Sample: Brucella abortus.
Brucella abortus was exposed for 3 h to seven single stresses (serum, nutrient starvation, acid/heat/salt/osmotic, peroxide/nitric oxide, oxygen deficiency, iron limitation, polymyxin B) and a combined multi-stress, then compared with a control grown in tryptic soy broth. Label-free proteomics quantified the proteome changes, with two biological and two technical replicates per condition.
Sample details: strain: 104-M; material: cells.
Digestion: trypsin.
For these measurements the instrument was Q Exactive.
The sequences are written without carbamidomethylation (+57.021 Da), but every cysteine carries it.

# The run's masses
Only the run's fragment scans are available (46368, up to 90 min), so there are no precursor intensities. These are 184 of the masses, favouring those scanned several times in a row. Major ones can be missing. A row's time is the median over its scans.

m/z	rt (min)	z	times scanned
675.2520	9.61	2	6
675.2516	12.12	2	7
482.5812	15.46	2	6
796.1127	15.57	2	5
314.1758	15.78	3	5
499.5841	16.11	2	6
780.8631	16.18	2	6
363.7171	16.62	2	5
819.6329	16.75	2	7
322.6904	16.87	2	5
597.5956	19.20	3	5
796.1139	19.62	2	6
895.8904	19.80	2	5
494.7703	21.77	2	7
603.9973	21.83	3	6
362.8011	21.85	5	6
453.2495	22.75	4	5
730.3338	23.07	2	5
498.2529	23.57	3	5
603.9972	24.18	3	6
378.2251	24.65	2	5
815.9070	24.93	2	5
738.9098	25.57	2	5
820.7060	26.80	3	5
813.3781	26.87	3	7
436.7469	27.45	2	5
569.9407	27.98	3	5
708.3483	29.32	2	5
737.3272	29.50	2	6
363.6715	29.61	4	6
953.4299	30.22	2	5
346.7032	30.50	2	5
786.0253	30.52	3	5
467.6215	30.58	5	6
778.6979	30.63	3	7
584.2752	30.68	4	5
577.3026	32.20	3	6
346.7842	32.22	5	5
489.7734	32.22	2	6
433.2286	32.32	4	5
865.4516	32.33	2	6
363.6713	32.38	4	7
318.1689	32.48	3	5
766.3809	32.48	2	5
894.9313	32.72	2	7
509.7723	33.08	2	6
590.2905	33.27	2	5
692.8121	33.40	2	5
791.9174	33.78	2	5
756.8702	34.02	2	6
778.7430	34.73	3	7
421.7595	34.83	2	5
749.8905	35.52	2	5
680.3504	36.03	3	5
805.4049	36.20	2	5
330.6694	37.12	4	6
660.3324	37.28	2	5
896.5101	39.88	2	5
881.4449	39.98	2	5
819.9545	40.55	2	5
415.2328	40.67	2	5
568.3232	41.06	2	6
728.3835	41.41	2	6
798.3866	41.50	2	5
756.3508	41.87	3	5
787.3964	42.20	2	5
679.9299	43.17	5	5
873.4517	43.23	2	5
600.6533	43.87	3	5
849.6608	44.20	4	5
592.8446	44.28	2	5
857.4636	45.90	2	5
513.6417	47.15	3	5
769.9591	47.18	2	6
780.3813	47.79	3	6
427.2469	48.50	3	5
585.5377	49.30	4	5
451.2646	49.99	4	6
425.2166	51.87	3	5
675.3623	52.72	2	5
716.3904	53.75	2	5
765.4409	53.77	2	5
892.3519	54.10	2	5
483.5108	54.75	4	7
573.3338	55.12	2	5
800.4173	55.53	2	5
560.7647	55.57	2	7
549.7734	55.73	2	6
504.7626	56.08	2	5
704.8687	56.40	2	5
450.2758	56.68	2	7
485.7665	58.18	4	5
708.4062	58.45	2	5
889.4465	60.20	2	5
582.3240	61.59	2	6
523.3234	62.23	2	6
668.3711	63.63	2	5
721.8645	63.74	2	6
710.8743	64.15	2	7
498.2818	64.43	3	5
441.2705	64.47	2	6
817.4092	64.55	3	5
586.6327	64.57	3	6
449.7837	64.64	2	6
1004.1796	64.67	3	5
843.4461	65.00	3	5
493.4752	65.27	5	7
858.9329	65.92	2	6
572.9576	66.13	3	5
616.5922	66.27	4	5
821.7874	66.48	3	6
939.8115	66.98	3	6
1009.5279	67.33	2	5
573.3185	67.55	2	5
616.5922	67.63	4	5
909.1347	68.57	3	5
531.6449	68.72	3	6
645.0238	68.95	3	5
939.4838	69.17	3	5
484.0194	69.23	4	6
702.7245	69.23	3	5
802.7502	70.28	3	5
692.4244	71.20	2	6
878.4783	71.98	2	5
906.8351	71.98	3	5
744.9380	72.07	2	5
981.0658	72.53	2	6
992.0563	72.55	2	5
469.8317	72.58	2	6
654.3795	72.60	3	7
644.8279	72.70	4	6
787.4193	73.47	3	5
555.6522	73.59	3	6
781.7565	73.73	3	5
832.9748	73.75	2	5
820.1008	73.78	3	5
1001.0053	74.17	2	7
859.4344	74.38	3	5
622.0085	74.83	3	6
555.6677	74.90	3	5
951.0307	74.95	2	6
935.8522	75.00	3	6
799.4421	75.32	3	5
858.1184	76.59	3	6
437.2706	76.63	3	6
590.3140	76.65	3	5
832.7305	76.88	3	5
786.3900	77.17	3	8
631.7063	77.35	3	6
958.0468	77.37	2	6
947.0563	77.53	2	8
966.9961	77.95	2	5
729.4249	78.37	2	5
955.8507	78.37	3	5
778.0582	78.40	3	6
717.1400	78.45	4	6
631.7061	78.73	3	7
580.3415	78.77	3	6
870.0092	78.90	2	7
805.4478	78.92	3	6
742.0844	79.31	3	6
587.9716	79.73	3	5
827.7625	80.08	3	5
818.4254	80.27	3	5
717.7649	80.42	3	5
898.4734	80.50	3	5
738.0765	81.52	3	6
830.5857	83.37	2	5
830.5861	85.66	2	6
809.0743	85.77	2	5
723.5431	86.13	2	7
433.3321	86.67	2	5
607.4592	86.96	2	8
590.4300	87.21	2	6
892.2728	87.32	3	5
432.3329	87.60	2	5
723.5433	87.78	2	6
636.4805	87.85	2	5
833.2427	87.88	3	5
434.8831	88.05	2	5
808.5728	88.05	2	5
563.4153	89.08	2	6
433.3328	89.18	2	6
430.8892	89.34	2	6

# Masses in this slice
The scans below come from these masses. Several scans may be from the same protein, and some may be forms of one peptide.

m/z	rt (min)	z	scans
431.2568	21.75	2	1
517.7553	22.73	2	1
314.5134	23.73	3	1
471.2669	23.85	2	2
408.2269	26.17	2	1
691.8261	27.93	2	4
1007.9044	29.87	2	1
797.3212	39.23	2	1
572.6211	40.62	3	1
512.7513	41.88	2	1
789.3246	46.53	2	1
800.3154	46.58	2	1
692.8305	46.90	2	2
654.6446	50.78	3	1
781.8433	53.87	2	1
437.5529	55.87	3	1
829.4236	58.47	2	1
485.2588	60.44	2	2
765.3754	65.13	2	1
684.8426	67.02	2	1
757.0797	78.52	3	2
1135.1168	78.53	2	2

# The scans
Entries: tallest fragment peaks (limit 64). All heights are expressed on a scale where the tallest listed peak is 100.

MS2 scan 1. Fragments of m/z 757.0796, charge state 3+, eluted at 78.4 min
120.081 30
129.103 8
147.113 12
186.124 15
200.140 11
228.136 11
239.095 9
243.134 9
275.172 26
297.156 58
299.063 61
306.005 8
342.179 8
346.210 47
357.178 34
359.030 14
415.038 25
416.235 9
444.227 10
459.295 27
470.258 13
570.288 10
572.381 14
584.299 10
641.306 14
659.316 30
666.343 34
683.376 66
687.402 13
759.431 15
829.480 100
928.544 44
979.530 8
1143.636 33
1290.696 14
Peak assignments: y1+ = 147.113 | y2+ = 275.172 | y3+ = 346.210 | y4+ = 459.295 | y5+ = 572.381 | y6+ = 687.402 | y8+ = 829.480 | y9+ = 928.544 | y11+ = 1143.636 | y12+ = 1290.696 | b2+ = 243.134 | b3+ = 357.178 | b4+ = 470.258 | b5+ = 584.299 | b6+ = 683.376 | b9+ = 979.530 | y1-H2O+ = 129.103 | b6-NH3+ = 666.343 | int(NI-CO) = 200.140 | int(NI) = 228.136 | int(PAQ) = 297.156 | int(NIN) = 342.179 | int(PAQF) = 444.227 | int(PAQFSQ) = 659.316 | F immonium = 120.081
ID: LENINVPAQFSQVAADILAQK
P(correct): 99%
Protein: Vitamin B12-dependent ribonucleotide reductase (BruAb1_1048, Q57D87)

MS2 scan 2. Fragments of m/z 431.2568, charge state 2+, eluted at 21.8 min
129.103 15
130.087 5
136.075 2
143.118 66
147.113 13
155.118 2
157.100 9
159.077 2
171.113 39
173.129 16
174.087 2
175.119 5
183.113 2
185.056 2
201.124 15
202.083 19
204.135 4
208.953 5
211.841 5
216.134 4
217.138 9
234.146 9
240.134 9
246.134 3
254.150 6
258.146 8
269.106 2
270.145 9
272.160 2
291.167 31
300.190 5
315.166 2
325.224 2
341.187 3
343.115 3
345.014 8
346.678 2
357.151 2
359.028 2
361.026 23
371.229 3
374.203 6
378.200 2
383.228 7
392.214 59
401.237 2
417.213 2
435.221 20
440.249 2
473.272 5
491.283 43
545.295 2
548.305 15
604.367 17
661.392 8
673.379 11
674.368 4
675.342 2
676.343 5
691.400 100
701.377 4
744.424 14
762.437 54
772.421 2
Peak assignments: y1+ = 147.113 | y2+ = 234.146 | y3+ = 291.167 | y4+ = 392.214 | y5+ = 491.283 | y6+ = 604.367 | y7+ = 691.400 | y8+ = 762.437 | b2+ = 171.113 | b3+ = 258.146 | b4+ = 371.229 | y1-H2O+ = 129.103 | y1-NH3+ = 130.087 | y2-H2O+ = 216.134 | y4-H2O+ = 374.203 | y5-H2O+ = 473.272 | y7-NH3+ = 674.368 | y8-H2O+ = 744.424 | b3-H2O+ = 240.134 | a2+ = 143.118 | int(AS) = 159.077 | int(SL-CO) = 173.129 | int(SL-H2O) = 183.113 | int(SL) = 201.124 | int(ASL-H2O) = 254.150 | int(ASL) = 272.160 | int(SLV) = 300.190 | int(SLVT) = 401.237
ID: VASLVTGSK
P(correct): 99%
Protein: Vitamin B12-dependent ribonucleotide reductase (BruAb1_1048, Q57D87)

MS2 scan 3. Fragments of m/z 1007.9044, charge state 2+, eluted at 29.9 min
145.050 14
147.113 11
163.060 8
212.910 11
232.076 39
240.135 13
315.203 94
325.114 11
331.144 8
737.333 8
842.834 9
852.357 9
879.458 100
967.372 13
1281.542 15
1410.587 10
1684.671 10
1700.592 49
Peak assignments: y1+ = 147.113 | y3+ = 315.203 | y6+ = 737.333 | y7+ = 852.357 | y11+ = 1281.542 | y12+ = 1410.587 | y14+ = 1684.671 | y14++ = 842.834 | b2+ = 232.076 | b3+ = 331.144 | b14+ = 1700.592
ID: ACVNCEADKDDCFDPAK
P(correct): 99%
Protein: Vitamin B12-dependent ribonucleotide reductase (BruAb1_1048, Q57D87)

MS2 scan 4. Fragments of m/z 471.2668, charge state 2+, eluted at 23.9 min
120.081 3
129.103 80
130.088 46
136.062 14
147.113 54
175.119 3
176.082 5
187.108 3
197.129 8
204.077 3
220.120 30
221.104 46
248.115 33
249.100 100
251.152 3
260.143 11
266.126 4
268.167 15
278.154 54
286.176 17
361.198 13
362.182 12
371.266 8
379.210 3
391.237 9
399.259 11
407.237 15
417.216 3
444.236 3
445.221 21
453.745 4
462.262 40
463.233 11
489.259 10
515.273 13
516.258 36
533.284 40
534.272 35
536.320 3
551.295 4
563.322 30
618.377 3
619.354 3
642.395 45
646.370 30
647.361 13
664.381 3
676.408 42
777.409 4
Peak assignments: y1+ = 147.113 | y2+ = 278.154 | y3+ = 391.237 | y5+ = 563.322 | y6+ = 676.408 | y7++ = 407.237 | b2+ = 266.126 | b3+ = 379.210 | b5+ = 551.295 | b6+ = 664.381 | y1-H2O+ = 129.103 | y1-NH3+ = 130.088 | y2-H2O+ = 260.143 | b2-H2O+ = 248.115 | b2-NH3+ = 249.100 | b3-H2O+ = 361.198 | b3-NH3+ = 362.182 | b4-NH3+ = 463.233 | b5-H2O+ = 533.284 | b5-NH3+ = 534.272 | b6-H2O+ = 646.370 | b7-H2O+ = 777.409 | prec-H2O++ = 462.262 | int(HL) = 251.152 | int(LTA-H2O) = 268.167 | int(LTA) = 286.176 | int(LTAI) = 399.259 | int(TAIM) = 417.216
ID: QHLTAIMK
P(correct): 99%
Protein: Vitamin B12-dependent ribonucleotide reductase (BruAb1_1048, Q57D87)

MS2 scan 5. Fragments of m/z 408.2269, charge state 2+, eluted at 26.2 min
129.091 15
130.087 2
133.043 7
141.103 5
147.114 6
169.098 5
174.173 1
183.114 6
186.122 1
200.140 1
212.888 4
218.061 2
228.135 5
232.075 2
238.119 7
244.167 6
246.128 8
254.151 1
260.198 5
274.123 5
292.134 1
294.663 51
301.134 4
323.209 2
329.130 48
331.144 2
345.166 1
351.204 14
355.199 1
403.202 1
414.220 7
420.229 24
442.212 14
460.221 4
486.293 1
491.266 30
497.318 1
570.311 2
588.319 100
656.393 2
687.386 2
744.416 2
Peak assignments: y1+ = 147.114 | y2+ = 260.198 | y3+ = 420.229 | y4+ = 491.266 | y5+ = 588.319 | y5++ = 294.663 | y6+ = 687.386 | y7+ = 744.416 | b3+ = 228.135 | y1-NH3+ = 130.087 | y3-NH3+ = 403.202 | a3+ = 200.140 | int(PA-CO) = 141.103 | int(PA) = 169.098 | int(AC) = 232.075 | int(CL-CO) = 246.128 | int(GVP) = 254.151 | int(CL) = 274.123 | int(PAC) = 329.130 | int(PACL) = 442.212 | C(cam) immonium = 133.043
ID: AGVPACLK
P(correct): 99%
Protein: Vitamin B12-dependent ribonucleotide reductase (BruAb1_1048, Q57D87)

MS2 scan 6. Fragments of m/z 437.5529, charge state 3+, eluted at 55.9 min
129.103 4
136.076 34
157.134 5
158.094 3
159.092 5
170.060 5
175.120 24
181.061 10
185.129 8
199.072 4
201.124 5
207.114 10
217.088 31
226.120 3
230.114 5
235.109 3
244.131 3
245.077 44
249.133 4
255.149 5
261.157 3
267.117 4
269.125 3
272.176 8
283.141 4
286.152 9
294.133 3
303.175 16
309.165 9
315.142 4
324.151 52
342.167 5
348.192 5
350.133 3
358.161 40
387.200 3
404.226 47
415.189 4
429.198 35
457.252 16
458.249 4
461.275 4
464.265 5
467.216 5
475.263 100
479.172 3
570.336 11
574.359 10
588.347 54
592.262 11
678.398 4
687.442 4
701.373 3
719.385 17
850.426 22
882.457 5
Peak assignments: y1+ = 175.120 | y2+ = 303.175 | y3+ = 404.226 | y4+ = 475.263 | y5+ = 588.347 | y6+ = 719.385 | y7+ = 882.457 | b2+ = 245.077 | b3+ = 358.161 | b4+ = 429.198 | b5+ = 592.262 | y1-NH3+ = 158.094 | y2-NH3+ = 286.152 | y3-NH3+ = 387.200 | y4-H2O+ = 457.252 | y5-H2O+ = 570.336 | y6-H2O+ = 701.373 | int(LA-CO) = 157.134 | int(LA) = 185.129 | int(AY-CO) = 207.114 | int(TQ) = 230.114 | int(AY) = 235.109 | int(LAY) = 348.192 | Y immonium = 136.076
ID: DELAYMLATQR
P(correct): 99%
Protein: Vitamin B12-dependent ribonucleotide reductase (BruAb1_1048, Q57D87)

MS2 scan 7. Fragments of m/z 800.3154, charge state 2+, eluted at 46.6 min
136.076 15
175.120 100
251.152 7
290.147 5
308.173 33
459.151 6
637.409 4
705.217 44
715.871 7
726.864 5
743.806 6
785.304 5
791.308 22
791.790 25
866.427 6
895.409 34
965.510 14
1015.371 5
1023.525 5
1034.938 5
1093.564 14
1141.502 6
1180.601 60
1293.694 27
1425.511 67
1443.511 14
Peak assignments: y1+ = 175.120 | y2+ = 290.147 | y7+ = 895.409 | b4+ = 459.151 | b6+ = 705.217 | b12+ = 1425.511 | prec-H2O++ = 791.308 | Y immonium = 136.076
ID: YGSEMDACQVFDR, carrying a sodium ion in place of a proton (+21.982 Da) at an undetermined site
P(correct): 35%
Protein: Vitamin B12-dependent ribonucleotide reductase (BruAb1_1048, Q57D87), if the peptide is right

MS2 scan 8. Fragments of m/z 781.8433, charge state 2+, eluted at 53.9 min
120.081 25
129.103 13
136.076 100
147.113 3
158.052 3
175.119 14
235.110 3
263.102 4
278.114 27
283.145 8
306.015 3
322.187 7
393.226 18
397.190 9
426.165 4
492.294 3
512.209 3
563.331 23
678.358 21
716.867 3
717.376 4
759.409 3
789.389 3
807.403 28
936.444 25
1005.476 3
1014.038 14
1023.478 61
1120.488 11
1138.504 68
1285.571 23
Peak assignments: y1+ = 175.119 | y2+ = 322.187 | y3+ = 393.226 | y4+ = 492.294 | y5+ = 563.331 | y6+ = 678.358 | y7+ = 807.403 | y8+ = 936.444 | y9+ = 1023.478 | y10+ = 1138.504 | y11+ = 1285.571 | b3+ = 278.114 | y7-H2O+ = 789.389 | y10-H2O+ = 1120.488 | int(FD-CO) = 235.110 | int(FD) = 263.102 | int(YFD) = 426.165 | F immonium = 120.081 | Y immonium = 136.076
ID: GGYFDSEEDAVAFR
P(correct): 99%
Protein: Vitamin B12-dependent ribonucleotide reductase (BruAb1_1048, Q57D87)

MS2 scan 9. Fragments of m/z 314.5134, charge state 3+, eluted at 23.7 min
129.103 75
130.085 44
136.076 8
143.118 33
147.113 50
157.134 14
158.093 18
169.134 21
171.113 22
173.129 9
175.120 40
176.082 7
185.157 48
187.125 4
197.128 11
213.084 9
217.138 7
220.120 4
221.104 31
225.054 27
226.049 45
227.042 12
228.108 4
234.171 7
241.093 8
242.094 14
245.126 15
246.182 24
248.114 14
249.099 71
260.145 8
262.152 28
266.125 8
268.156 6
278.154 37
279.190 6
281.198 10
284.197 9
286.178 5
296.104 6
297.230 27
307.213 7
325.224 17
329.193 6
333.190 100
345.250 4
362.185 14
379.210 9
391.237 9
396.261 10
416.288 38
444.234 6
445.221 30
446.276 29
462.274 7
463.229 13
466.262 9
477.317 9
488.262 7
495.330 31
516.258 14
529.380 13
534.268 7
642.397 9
Same neutral mass as scan 4, in a different charge state and at about the same time. Shared peaks include that scan's b2+, b3+, y1+, y2+ and y3+.
Peak assignments: y1+ = 147.113 | y2+ = 278.154 | y3+ = 391.237 | y4+ = 462.274 | b2+ = 266.125 | b3+ = 379.210 | y1-H2O+ = 129.103 | y1-NH3+ = 130.085 | y2-H2O+ = 260.145 | b2-H2O+ = 248.114 | b2-NH3+ = 249.099 | b3-NH3+ = 362.185 | b4-NH3+ = 463.229 | b5-NH3+ = 534.268 | int(LTA) = 286.178
ID: QHLTAIMK
P(correct): 99%
Protein: Vitamin B12-dependent ribonucleotide reductase (BruAb1_1048, Q57D87)
Probable co-eluting peptide: GLKPVLASR, 3+, precursor 314.20. Ions: b2+ = 171.113 | y1+ = 175.120 | y2+ = 262.152 | y3+ = 333.190 | b4+ = 396.261 | y4+ = 446.276 | b5+ = 495.330 | y6+ = 642.397

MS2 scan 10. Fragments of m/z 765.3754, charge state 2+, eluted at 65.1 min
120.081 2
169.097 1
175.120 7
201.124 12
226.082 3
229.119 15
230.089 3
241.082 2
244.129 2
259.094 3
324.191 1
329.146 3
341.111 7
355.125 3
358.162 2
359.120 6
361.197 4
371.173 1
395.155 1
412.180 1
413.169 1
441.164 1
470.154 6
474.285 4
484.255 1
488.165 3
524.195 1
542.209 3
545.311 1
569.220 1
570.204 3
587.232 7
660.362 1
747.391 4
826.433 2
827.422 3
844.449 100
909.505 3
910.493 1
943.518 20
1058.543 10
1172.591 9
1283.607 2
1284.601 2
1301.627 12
Peak assignments: y1+ = 175.120 | y2+ = 361.197 | y3+ = 474.285 | y4+ = 660.362 | y5+ = 747.391 | y6+ = 844.449 | y7+ = 943.518 | y8+ = 1058.543 | y9+ = 1172.591 | y10+ = 1301.627 | b2+ = 229.119 | b3+ = 358.162 | b5+ = 587.232 | y6-H2O+ = 826.433 | y6-NH3+ = 827.422 | y10-H2O+ = 1283.607 | y10-NH3+ = 1284.601 | b5-H2O+ = 569.220 | b5-NH3+ = 570.204 | a2+ = 201.124 | int(EE-H2O) = 241.082 | int(EE) = 259.094 | int(NDV) = 329.146 | int(END-H2O) = 341.111 | int(END) = 359.120 | int(PSW) = 371.173 | int(PSWL) = 484.255 | int(EEND) = 488.165
ID: VEENDVPSWLWR
P(correct): 99%
Protein: Vitamin B12-dependent ribonucleotide reductase (BruAb1_1048, Q57D87)

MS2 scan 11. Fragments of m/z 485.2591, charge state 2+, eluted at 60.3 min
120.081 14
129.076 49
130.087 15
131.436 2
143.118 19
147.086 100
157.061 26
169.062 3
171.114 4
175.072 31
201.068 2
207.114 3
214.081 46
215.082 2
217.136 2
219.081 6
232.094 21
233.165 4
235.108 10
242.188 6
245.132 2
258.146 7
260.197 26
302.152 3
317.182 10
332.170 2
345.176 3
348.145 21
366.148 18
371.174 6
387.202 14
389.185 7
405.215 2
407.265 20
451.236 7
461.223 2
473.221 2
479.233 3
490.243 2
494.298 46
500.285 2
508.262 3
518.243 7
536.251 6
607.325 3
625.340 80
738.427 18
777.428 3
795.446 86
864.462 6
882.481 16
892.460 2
Peak assignments: y2+ = 260.197 | y3+ = 407.265 | y4+ = 494.298 | y5+ = 625.340 | y6+ = 738.427 | y7+ = 795.446 | y8+ = 882.481 | b2+ = 175.072 | b3+ = 232.094 | b4+ = 345.176 | y1-NH3+ = 130.087 | y2-H2O+ = 242.188 | y5-H2O+ = 607.325 | y7-H2O+ = 777.428 | y8-H2O+ = 864.462 | b2-H2O+ = 157.061 | b3-H2O+ = 214.081 | a4+ = 317.182 | int(GL-CO) = 143.118 | int(GL) = 171.114 | int(MS-H2O) = 201.068 | int(SF-CO) = 207.114 | int(LM-CO) = 217.136 | int(MS) = 219.081 | int(SF) = 235.108 | int(LM) = 245.132 | int(SGL) = 258.146 | int(GLM) = 302.152 | int(MSF) = 366.148 | int(SGLM) = 389.185 | int(LMSF) = 479.233 | F immonium = 120.081
ID: SSGLMSFLK
P(correct): 99%
Protein: Vitamin B12-dependent ribonucleotide reductase (BruAb1_1048, Q57D87)

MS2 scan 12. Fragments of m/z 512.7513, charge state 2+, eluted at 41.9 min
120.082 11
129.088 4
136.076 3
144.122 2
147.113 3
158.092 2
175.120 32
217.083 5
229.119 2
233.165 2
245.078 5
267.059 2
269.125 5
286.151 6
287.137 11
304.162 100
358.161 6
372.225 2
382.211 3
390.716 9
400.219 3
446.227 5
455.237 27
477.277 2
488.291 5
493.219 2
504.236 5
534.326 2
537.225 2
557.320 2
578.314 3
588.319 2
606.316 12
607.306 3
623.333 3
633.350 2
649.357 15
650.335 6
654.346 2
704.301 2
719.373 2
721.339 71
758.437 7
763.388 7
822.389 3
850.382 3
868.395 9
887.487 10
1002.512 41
Peak assignments: none
ID: none found

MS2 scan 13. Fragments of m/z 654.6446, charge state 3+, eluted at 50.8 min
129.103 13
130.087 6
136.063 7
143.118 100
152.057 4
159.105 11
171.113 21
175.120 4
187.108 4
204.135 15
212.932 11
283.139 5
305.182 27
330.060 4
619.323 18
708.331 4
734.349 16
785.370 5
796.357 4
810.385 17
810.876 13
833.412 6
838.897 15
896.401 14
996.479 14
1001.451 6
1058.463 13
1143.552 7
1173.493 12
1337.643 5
Peak assignments: y2+ = 204.135 | y3+ = 305.182 | y5+ = 619.323 | y6+ = 734.349 | y7+ = 833.412 | y8+ = 996.479 | y9+ = 1143.552 | y11+ = 1337.643 | y14++ = 810.385 | y15++ = 838.897 | y16++ = 896.401 | b2+ = 171.113 | y1-H2O+ = 129.103 | y1-NH3+ = 130.087 | y2-NH3+ = 187.108 | a2+ = 143.118 | int(PGQ) = 283.139
ID: GIDGPGQGHFYVDWQTGK
P(correct): 99%
Protein: Vitamin B12-dependent ribonucleotide reductase (BruAb1_1048, Q57D87)

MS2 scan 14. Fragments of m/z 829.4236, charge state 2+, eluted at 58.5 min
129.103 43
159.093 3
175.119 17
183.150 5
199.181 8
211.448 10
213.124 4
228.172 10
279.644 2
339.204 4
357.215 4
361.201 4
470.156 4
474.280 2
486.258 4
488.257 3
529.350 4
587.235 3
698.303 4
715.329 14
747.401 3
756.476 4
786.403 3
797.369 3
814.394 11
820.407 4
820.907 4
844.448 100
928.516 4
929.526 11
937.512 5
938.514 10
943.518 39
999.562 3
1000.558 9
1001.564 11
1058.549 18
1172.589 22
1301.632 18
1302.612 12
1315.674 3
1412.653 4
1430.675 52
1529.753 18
Compared with scan 10, this peptide measures about 128.10 Da heavier. The peaks in common include scan 10's y2+, y3+, y5+, y6+, y7+, y8+, y9+ and y10+. Moved by the same mass: that scan's b2+ to 357.215 (b3+ here), b3+ to 486.258 (b4+ here), b5+ to 715.329 (b6+ here).
Peak assignments: y1+ = 175.119 | y2+ = 361.201 | y3+ = 474.280 | y5+ = 747.401 | y6+ = 844.448 | y7+ = 943.518 | y8+ = 1058.549 | y9+ = 1172.589 | y10+ = 1301.632 | y11+ = 1430.675 | y12+ = 1529.753 | b2+ = 228.172 | b3+ = 357.215 | b4+ = 486.258 | b6+ = 715.329 | b7+ = 814.394 | y11-H2O+ = 1412.653 | b3-H2O+ = 339.204 | b6-NH3+ = 698.303 | b7-NH3+ = 797.369 | a7+ = 786.403 | prec-NH3++ = 820.907 | W immonium = 159.093
ID: KVEENDVPSWLWR
P(correct): 99%
Protein: Vitamin B12-dependent ribonucleotide reductase (BruAb1_1048, Q57D87)

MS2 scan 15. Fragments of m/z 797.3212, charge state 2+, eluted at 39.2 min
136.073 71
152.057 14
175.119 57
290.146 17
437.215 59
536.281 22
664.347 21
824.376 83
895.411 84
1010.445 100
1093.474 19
Peak assignments: y1+ = 175.119 | y2+ = 290.146 | y3+ = 437.215 | y4+ = 536.281 | y5+ = 664.347 | y6+ = 824.376 | y7+ = 895.411 | y8+ = 1010.445 | y9-CH4SO+ = 1093.474 | Y immonium = 136.073
ID: YGSEM[+15.9949]DACQVFDR
P(correct): 99%
Protein: Vitamin B12-dependent ribonucleotide reductase (BruAb1_1048, Q57D87)

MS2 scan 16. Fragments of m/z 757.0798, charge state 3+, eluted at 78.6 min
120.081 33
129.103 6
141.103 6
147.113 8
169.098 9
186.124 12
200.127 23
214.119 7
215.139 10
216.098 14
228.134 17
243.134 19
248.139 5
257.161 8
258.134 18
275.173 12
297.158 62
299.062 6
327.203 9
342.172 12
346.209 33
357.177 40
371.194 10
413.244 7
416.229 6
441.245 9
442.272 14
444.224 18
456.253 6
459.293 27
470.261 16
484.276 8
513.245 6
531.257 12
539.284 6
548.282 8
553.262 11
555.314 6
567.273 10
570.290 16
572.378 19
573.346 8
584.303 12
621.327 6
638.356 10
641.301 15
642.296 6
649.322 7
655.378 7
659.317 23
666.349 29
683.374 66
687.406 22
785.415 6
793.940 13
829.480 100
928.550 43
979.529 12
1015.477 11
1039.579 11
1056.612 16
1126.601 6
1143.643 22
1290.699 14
Same precursor as scan 1 and at about the same time. Shared peaks include that scan's y3+, y4+, y5+, y6+, y8+, y9+, y11+ and y12+.
Peak assignments: y1+ = 147.113 | y2+ = 275.173 | y3+ = 346.209 | y4+ = 459.293 | y5+ = 572.378 | y6+ = 687.406 | y8+ = 829.480 | y9+ = 928.550 | y10+ = 1056.612 | y11+ = 1143.643 | y12+ = 1290.699 | y15++ = 793.940 | y18+++ = 638.356 | b2+ = 243.134 | b3+ = 357.177 | b4+ = 470.261 | b5+ = 584.303 | b6+ = 683.374 | b9+ = 979.529 | b10+ = 1126.601 | y1-H2O+ = 129.103 | y2-H2O+ = 257.161 | y4-NH3+ = 442.272 | y10-NH3+ = 1039.579 | y15-NH3++ = 785.415 | b5-NH3+ = 567.273 | b6-NH3+ = 666.349 | a2+ = 215.139 | a6+ = 655.378 | int(PA-CO) = 141.103 | int(PA) = 169.098 | int(NV-CO) = 186.124 | int(NV) = 214.119 | int(SQ) = 216.098 | int(NI) = 228.134 | int(PAQ) = 297.158 | int(INV) = 327.203 | int(AADI) = 371.194 | int(NINV) = 441.245 | int(PAQF) = 444.224 | int(PAQFS) = 531.257 | int(PAQFSQ) = 659.317 | F immonium = 120.081
ID: LENINVPAQFSQVAADILAQK
P(correct): 99%
Protein: Vitamin B12-dependent ribonucleotide reductase (BruAb1_1048, Q57D87)

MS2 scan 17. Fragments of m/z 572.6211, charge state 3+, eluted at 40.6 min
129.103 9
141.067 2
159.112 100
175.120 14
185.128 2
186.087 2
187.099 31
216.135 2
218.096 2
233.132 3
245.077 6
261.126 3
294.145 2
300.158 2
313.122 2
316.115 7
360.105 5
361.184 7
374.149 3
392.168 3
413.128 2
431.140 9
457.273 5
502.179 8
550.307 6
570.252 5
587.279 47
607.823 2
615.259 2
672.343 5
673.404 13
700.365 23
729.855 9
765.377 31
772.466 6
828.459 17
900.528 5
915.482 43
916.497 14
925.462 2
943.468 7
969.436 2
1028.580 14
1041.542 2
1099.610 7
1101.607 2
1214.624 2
Peak assignments: y1+ = 175.120 | y3+ = 361.184 | y5+ = 587.279 | y5++ = 294.145 | y6+ = 700.365 | y7+ = 828.459 | y8+ = 915.482 | y9+ = 1028.580 | y10+ = 1099.610 | y10++ = 550.307 | y11+ = 1214.624 | y11++ = 607.823 | y12++ = 672.343 | y13++ = 729.855 | y14++ = 765.377 | y5-NH3+ = 570.252 | a2+ = 159.112 | int(AL) = 185.128 | int(SK) = 216.135 | int(DE) = 245.077 | int(DAL) = 300.158 | int(ADE) = 316.115 | int(DED) = 360.105 | int(ADED) = 431.140
ID: SVADEDALSKLPEGER
P(correct): 99%
Protein: Vitamin B12-dependent ribonucleotide reductase (BruAb1_1048, Q57D87)

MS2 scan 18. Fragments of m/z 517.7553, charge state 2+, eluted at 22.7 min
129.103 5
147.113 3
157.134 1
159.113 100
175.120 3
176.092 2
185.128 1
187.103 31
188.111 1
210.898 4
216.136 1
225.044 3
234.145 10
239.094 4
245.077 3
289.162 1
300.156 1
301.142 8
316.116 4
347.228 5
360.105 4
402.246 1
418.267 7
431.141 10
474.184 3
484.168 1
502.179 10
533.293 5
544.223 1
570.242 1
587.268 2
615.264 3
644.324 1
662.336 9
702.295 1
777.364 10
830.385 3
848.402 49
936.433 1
Compared with scan 17, the neutral mass is about 681.35 Da lighter. Moved by the same mass: that scan's y7+ to 147.113 (y1+ here), y9+ to 347.228 (y3+ here), y10+ to 418.267 (y4+ here).
Peak assignments: y1+ = 147.113 | y2+ = 234.145 | y3+ = 347.228 | y4+ = 418.267 | y5+ = 533.293 | y6+ = 662.336 | y7+ = 777.364 | y8+ = 848.402 | y1-H2O+ = 129.103 | y2-H2O+ = 216.136 | y6-H2O+ = 644.324 | y8-H2O+ = 830.385 | a2+ = 159.113 | int(AL-CO) = 157.134 | int(AL) = 185.128 | int(DE) = 245.077 | int(DAL) = 300.156 | int(ADE) = 316.116 | int(DED) = 360.105 | int(ADED) = 431.141
ID: SVADEDALSK
P(correct): 99%
Protein: Vitamin B12-dependent ribonucleotide reductase (BruAb1_1048, Q57D87)

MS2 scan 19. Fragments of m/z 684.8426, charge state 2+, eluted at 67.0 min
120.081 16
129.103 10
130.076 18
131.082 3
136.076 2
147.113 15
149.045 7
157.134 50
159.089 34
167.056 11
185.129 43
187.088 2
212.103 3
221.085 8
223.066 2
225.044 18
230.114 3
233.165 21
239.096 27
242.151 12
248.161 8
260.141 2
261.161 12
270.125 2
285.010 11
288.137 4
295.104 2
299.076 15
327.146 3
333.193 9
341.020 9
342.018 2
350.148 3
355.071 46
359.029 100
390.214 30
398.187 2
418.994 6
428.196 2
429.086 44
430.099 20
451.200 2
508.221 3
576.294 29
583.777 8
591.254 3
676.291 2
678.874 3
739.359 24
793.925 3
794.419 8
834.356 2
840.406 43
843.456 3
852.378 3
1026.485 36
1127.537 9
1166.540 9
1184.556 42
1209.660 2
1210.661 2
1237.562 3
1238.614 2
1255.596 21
Peak assignments: y1+ = 147.113 | y2+ = 333.193 | y3+ = 390.214 | y4+ = 576.294 | y5+ = 739.359 | y6+ = 840.406 | y7+ = 1026.485 | y8+ = 1127.537 | y9+ = 1184.556 | y10+ = 1255.596 | b2+ = 185.129 | b3+ = 242.151 | y1-H2O+ = 129.103 | y9-H2O+ = 1166.540 | y9-H2O++ = 583.777 | a2+ = 157.134 | int(AGT-H2O) = 212.103 | int(AGT) = 230.114 | int(TW-CO) = 260.141 | int(TW-H2O) = 270.125 | int(TW) = 288.137 | int(WTY) = 451.200 | int(TYWG) = 508.221 | Y immonium = 136.076 | W immonium = 159.089
ID: LAGTWTYWGWK
P(correct): 99%
Protein: Vitamin B12-dependent ribonucleotide reductase (BruAb1_1048, Q57D87)

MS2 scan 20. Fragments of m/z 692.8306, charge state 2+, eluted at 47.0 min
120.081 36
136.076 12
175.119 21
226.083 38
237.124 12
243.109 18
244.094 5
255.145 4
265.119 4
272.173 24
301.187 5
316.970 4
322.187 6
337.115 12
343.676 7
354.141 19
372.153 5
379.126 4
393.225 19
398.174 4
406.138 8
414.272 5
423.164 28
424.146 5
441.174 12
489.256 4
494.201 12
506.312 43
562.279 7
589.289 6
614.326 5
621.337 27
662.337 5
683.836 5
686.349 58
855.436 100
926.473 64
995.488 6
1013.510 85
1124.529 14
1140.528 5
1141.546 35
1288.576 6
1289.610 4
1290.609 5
Peak assignments: y1+ = 175.119 | y2+ = 322.187 | y3+ = 393.225 | y4+ = 506.312 | y5+ = 621.337 | y7+ = 855.436 | y8+ = 926.473 | y9+ = 1013.510 | b2+ = 244.094 | b3+ = 372.153 | y9-H2O+ = 995.488 | y10-NH3+ = 1124.529 | y10-H2O++ = 562.279 | b2-H2O+ = 226.083 | b3-H2O+ = 354.141 | b4-H2O+ = 441.174 | int(NQ) = 243.109 | F immonium = 120.081 | Y immonium = 136.076
ID: ENQSAYADIAFR
P(correct): 99%
Protein: Vitamin B12-dependent ribonucleotide reductase (BruAb1_1048, Q57D87)

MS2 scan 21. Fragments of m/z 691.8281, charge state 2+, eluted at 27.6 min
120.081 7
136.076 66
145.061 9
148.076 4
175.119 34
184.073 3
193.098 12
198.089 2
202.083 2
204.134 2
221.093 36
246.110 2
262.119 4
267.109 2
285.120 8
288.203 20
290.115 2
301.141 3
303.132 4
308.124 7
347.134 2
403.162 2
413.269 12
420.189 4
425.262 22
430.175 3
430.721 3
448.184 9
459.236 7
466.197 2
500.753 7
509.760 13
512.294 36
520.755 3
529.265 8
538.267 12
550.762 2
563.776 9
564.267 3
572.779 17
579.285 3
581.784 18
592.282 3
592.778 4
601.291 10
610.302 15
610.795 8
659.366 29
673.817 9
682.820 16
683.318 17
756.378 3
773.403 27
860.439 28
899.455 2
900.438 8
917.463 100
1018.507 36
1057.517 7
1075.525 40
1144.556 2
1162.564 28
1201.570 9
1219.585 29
Peak assignments: y1+ = 175.119 | y2+ = 288.203 | y3+ = 425.262 | y4+ = 512.294 | y5+ = 659.366 | y6+ = 773.403 | y7+ = 860.439 | y7++ = 430.721 | y8+ = 917.463 | y8++ = 459.236 | y9+ = 1018.507 | y9++ = 509.760 | y10+ = 1075.525 | y10++ = 538.267 | y11+ = 1162.564 | y11++ = 581.784 | y12+ = 1219.585 | y12++ = 610.302 | b2+ = 221.093 | b3+ = 308.124 | b5+ = 466.197 | y6-NH3+ = 756.378 | y8-H2O+ = 899.455 | y8-NH3+ = 900.438 | y9-H2O++ = 500.753 | y10-H2O+ = 1057.517 | y10-H2O++ = 529.265 | y11-H2O+ = 1144.556 | y11-H2O++ = 572.779 | y12-H2O+ = 1201.570 | y12-H2O++ = 601.291 | b3-H2O+ = 290.115 | b4-H2O+ = 347.134 | b5-H2O+ = 448.184 | a2+ = 193.098 | prec-H2O++ = 682.820 | prec-NH3++ = 683.318 | int(GS) = 145.061 | int(SN-H2O) = 184.073 | int(SN) = 202.083 | int(SGT) = 246.110 | int(NF) = 262.119 | int(GSGT) = 303.132 | F immonium = 120.081 | Y immonium = 136.076
ID: YGSGTGSNFSHLR
P(correct): 99%
Protein: Vitamin B12-dependent ribonucleotide reductase (BruAb1_1048, Q57D87)

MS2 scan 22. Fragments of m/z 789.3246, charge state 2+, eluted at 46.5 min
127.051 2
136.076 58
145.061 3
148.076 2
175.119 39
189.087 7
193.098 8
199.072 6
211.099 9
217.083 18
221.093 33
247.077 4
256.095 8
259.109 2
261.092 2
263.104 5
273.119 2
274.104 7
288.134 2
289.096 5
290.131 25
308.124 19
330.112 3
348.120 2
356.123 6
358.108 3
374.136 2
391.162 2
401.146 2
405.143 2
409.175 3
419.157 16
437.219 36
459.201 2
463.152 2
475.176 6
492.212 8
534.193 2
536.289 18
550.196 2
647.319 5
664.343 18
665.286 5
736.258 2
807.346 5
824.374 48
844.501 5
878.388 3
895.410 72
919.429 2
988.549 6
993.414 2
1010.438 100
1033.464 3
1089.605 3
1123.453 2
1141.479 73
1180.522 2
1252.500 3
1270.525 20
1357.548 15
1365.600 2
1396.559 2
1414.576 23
Against scan 15, the neutral mass is about 15.99 Da lighter. Recurring here: that scan's y1+, y3+, y4+, y5+, y6+, y7+ and y8+.
Peak assignments: y1+ = 175.119 | y3+ = 437.219 | y4+ = 536.289 | y5+ = 664.343 | y6+ = 824.374 | y7+ = 895.410 | y8+ = 1010.438 | y9+ = 1141.479 | y10+ = 1270.525 | y11+ = 1357.548 | y12+ = 1414.576 | b2+ = 221.093 | b3+ = 308.124 | y2-NH3+ = 273.119 | y5-NH3+ = 647.319 | y6-NH3+ = 807.346 | y7-NH3+ = 878.388 | y8-NH3+ = 993.414 | y12-H2O+ = 1396.559 | b4-H2O+ = 419.157 | b5-H2O+ = 550.196 | b7-H2O+ = 736.258 | a2+ = 193.098 | int(GS-H2O) = 127.051 | int(GS) = 145.061 | int(SE-CO) = 189.087 | int(SE-H2O) = 199.072 | int(SE) = 217.083 | int(MD) = 247.077 | int(GSE-H2O) = 256.095 | int(EM) = 261.092 | int(FD) = 263.104 | int(GSE) = 274.104 | int(CQ) = 289.096 | int(GSEM) = 405.143 | int(ACQV) = 459.201 | int(SEMD) = 463.152 | Y immonium = 136.076
ID: YGSEMDACQVFDR
P(correct): 99%
Protein: Vitamin B12-dependent ribonucleotide reductase (BruAb1_1048, Q57D87)

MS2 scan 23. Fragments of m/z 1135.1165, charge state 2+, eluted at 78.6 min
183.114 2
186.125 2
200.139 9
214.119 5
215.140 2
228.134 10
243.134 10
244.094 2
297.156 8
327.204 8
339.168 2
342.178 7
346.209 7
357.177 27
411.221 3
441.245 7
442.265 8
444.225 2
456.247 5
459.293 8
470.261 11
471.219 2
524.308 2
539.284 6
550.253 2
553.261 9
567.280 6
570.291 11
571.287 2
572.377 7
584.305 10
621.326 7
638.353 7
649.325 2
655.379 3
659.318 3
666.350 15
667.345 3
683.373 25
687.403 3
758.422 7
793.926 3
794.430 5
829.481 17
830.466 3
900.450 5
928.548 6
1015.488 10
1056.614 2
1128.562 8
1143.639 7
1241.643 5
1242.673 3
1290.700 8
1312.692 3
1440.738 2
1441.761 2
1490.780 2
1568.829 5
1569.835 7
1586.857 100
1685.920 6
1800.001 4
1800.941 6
Same neutral mass as scan 16, at another charge and at about the same time. Recurring here: scan 16's y5+, y6+, y8+, y9+, y10+, y11+, y12+ and y15++.
Peak assignments: y3+ = 346.209 | y4+ = 459.293 | y5+ = 572.377 | y6+ = 687.403 | y8+ = 829.481 | y9+ = 928.548 | y10+ = 1056.614 | y11+ = 1143.639 | y12+ = 1290.700 | y15+ = 1586.857 | y15++ = 793.926 | y16+ = 1685.920 | b2+ = 243.134 | b3+ = 357.177 | b4+ = 470.261 | b5+ = 584.305 | b6+ = 683.373 | b13+ = 1440.738 | y4-NH3+ = 442.265 | y15-H2O+ = 1568.829 | y15-NH3+ = 1569.835 | b3-H2O+ = 339.168 | b5-NH3+ = 567.280 | b6-NH3+ = 666.350 | a2+ = 215.140 | a6+ = 655.379 | int(NV-CO) = 186.125 | int(NI-CO) = 200.139 | int(NV) = 214.119 | int(NI) = 228.134 | int(EN) = 244.094 | int(PAQ) = 297.156 | int(INV) = 327.204 | int(NIN) = 342.178 | int(NINV) = 441.245 | int(PAQF) = 444.225 | int(ENIN) = 471.219 | int(PAQFSQ) = 659.318 | y15++ iso1 = 794.430
ID: LENINVPAQFSQVAADILAQK
P(correct): 99%
Protein: Vitamin B12-dependent ribonucleotide reductase (BruAb1_1048, Q57D87)

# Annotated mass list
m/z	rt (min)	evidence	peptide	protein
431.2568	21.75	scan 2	VASLVTGSK	Vitamin B12-dependent ribonucleotide reductase (Q57D87)
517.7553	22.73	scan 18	SVADEDALSK	Vitamin B12-dependent ribonucleotide reductase (Q57D87)
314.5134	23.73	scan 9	QHLTAIMK	Vitamin B12-dependent ribonucleotide reductase (Q57D87)
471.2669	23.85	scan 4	QHLTAIMK	Vitamin B12-dependent ribonucleotide reductase (Q57D87)
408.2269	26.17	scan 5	AGVPACLK	Vitamin B12-dependent ribonucleotide reductase (Q57D87)
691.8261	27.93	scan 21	YGSGTGSNFSHLR	Vitamin B12-dependent ribonucleotide reductase (Q57D87)
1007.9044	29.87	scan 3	ACVNCEADKDDCFDPAK	Vitamin B12-dependent ribonucleotide reductase (Q57D87)
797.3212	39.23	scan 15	YGSEM[+15.9949]DACQVFDR	Vitamin B12-dependent ribonucleotide reductase (Q57D87)
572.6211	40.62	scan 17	SVADEDALSKLPEGER	Vitamin B12-dependent ribonucleotide reductase (Q57D87)
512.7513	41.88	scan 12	unknown	-
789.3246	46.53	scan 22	YGSEMDACQVFDR	Vitamin B12-dependent ribonucleotide reductase (Q57D87)
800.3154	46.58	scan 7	YGSEMDACQVFDR plus a sodium ion in place of a proton (+21.982 Da), site not determined (only a guess)	Vitamin B12-dependent ribonucleotide reductase (Q57D87), if the peptide is right
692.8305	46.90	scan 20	ENQSAYADIAFR	Vitamin B12-dependent ribonucleotide reductase (Q57D87)
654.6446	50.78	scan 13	GIDGPGQGHFYVDWQTGK	Vitamin B12-dependent ribonucleotide reductase (Q57D87)
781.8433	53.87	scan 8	GGYFDSEEDAVAFR	Vitamin B12-dependent ribonucleotide reductase (Q57D87)
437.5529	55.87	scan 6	DELAYMLATQR	Vitamin B12-dependent ribonucleotide reductase (Q57D87)
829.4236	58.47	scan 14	KVEENDVPSWLWR	Vitamin B12-dependent ribonucleotide reductase (Q57D87)
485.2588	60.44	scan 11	SSGLMSFLK	Vitamin B12-dependent ribonucleotide reductase (Q57D87)
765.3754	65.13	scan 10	VEENDVPSWLWR	Vitamin B12-dependent ribonucleotide reductase (Q57D87)
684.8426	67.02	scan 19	LAGTWTYWGWK	Vitamin B12-dependent ribonucleotide reductase (Q57D87)
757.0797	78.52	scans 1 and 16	LENINVPAQFSQVAADILAQK	Vitamin B12-dependent ribonucleotide reductase (Q57D87)
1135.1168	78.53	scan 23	LENINVPAQFSQVAADILAQK	Vitamin B12-dependent ribonucleotide reductase (Q57D87)

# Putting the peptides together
- Scans 1, 2, 3, 4, 5, 6, 8, 9, 10, 11, 13, 14, 15, 16, 17, 18, 19, 20, 21, 22 and 23: 17 peptides of Vitamin B12-dependent ribonucleotide reductase (BruAb1_1048, Q57D87). These scans cover residues 13-24, 41-61, 66-151, 169-186, 230-242, 254-262, 307-315 and 319-343 of its 1260 residues. Scan 7 may belong here too.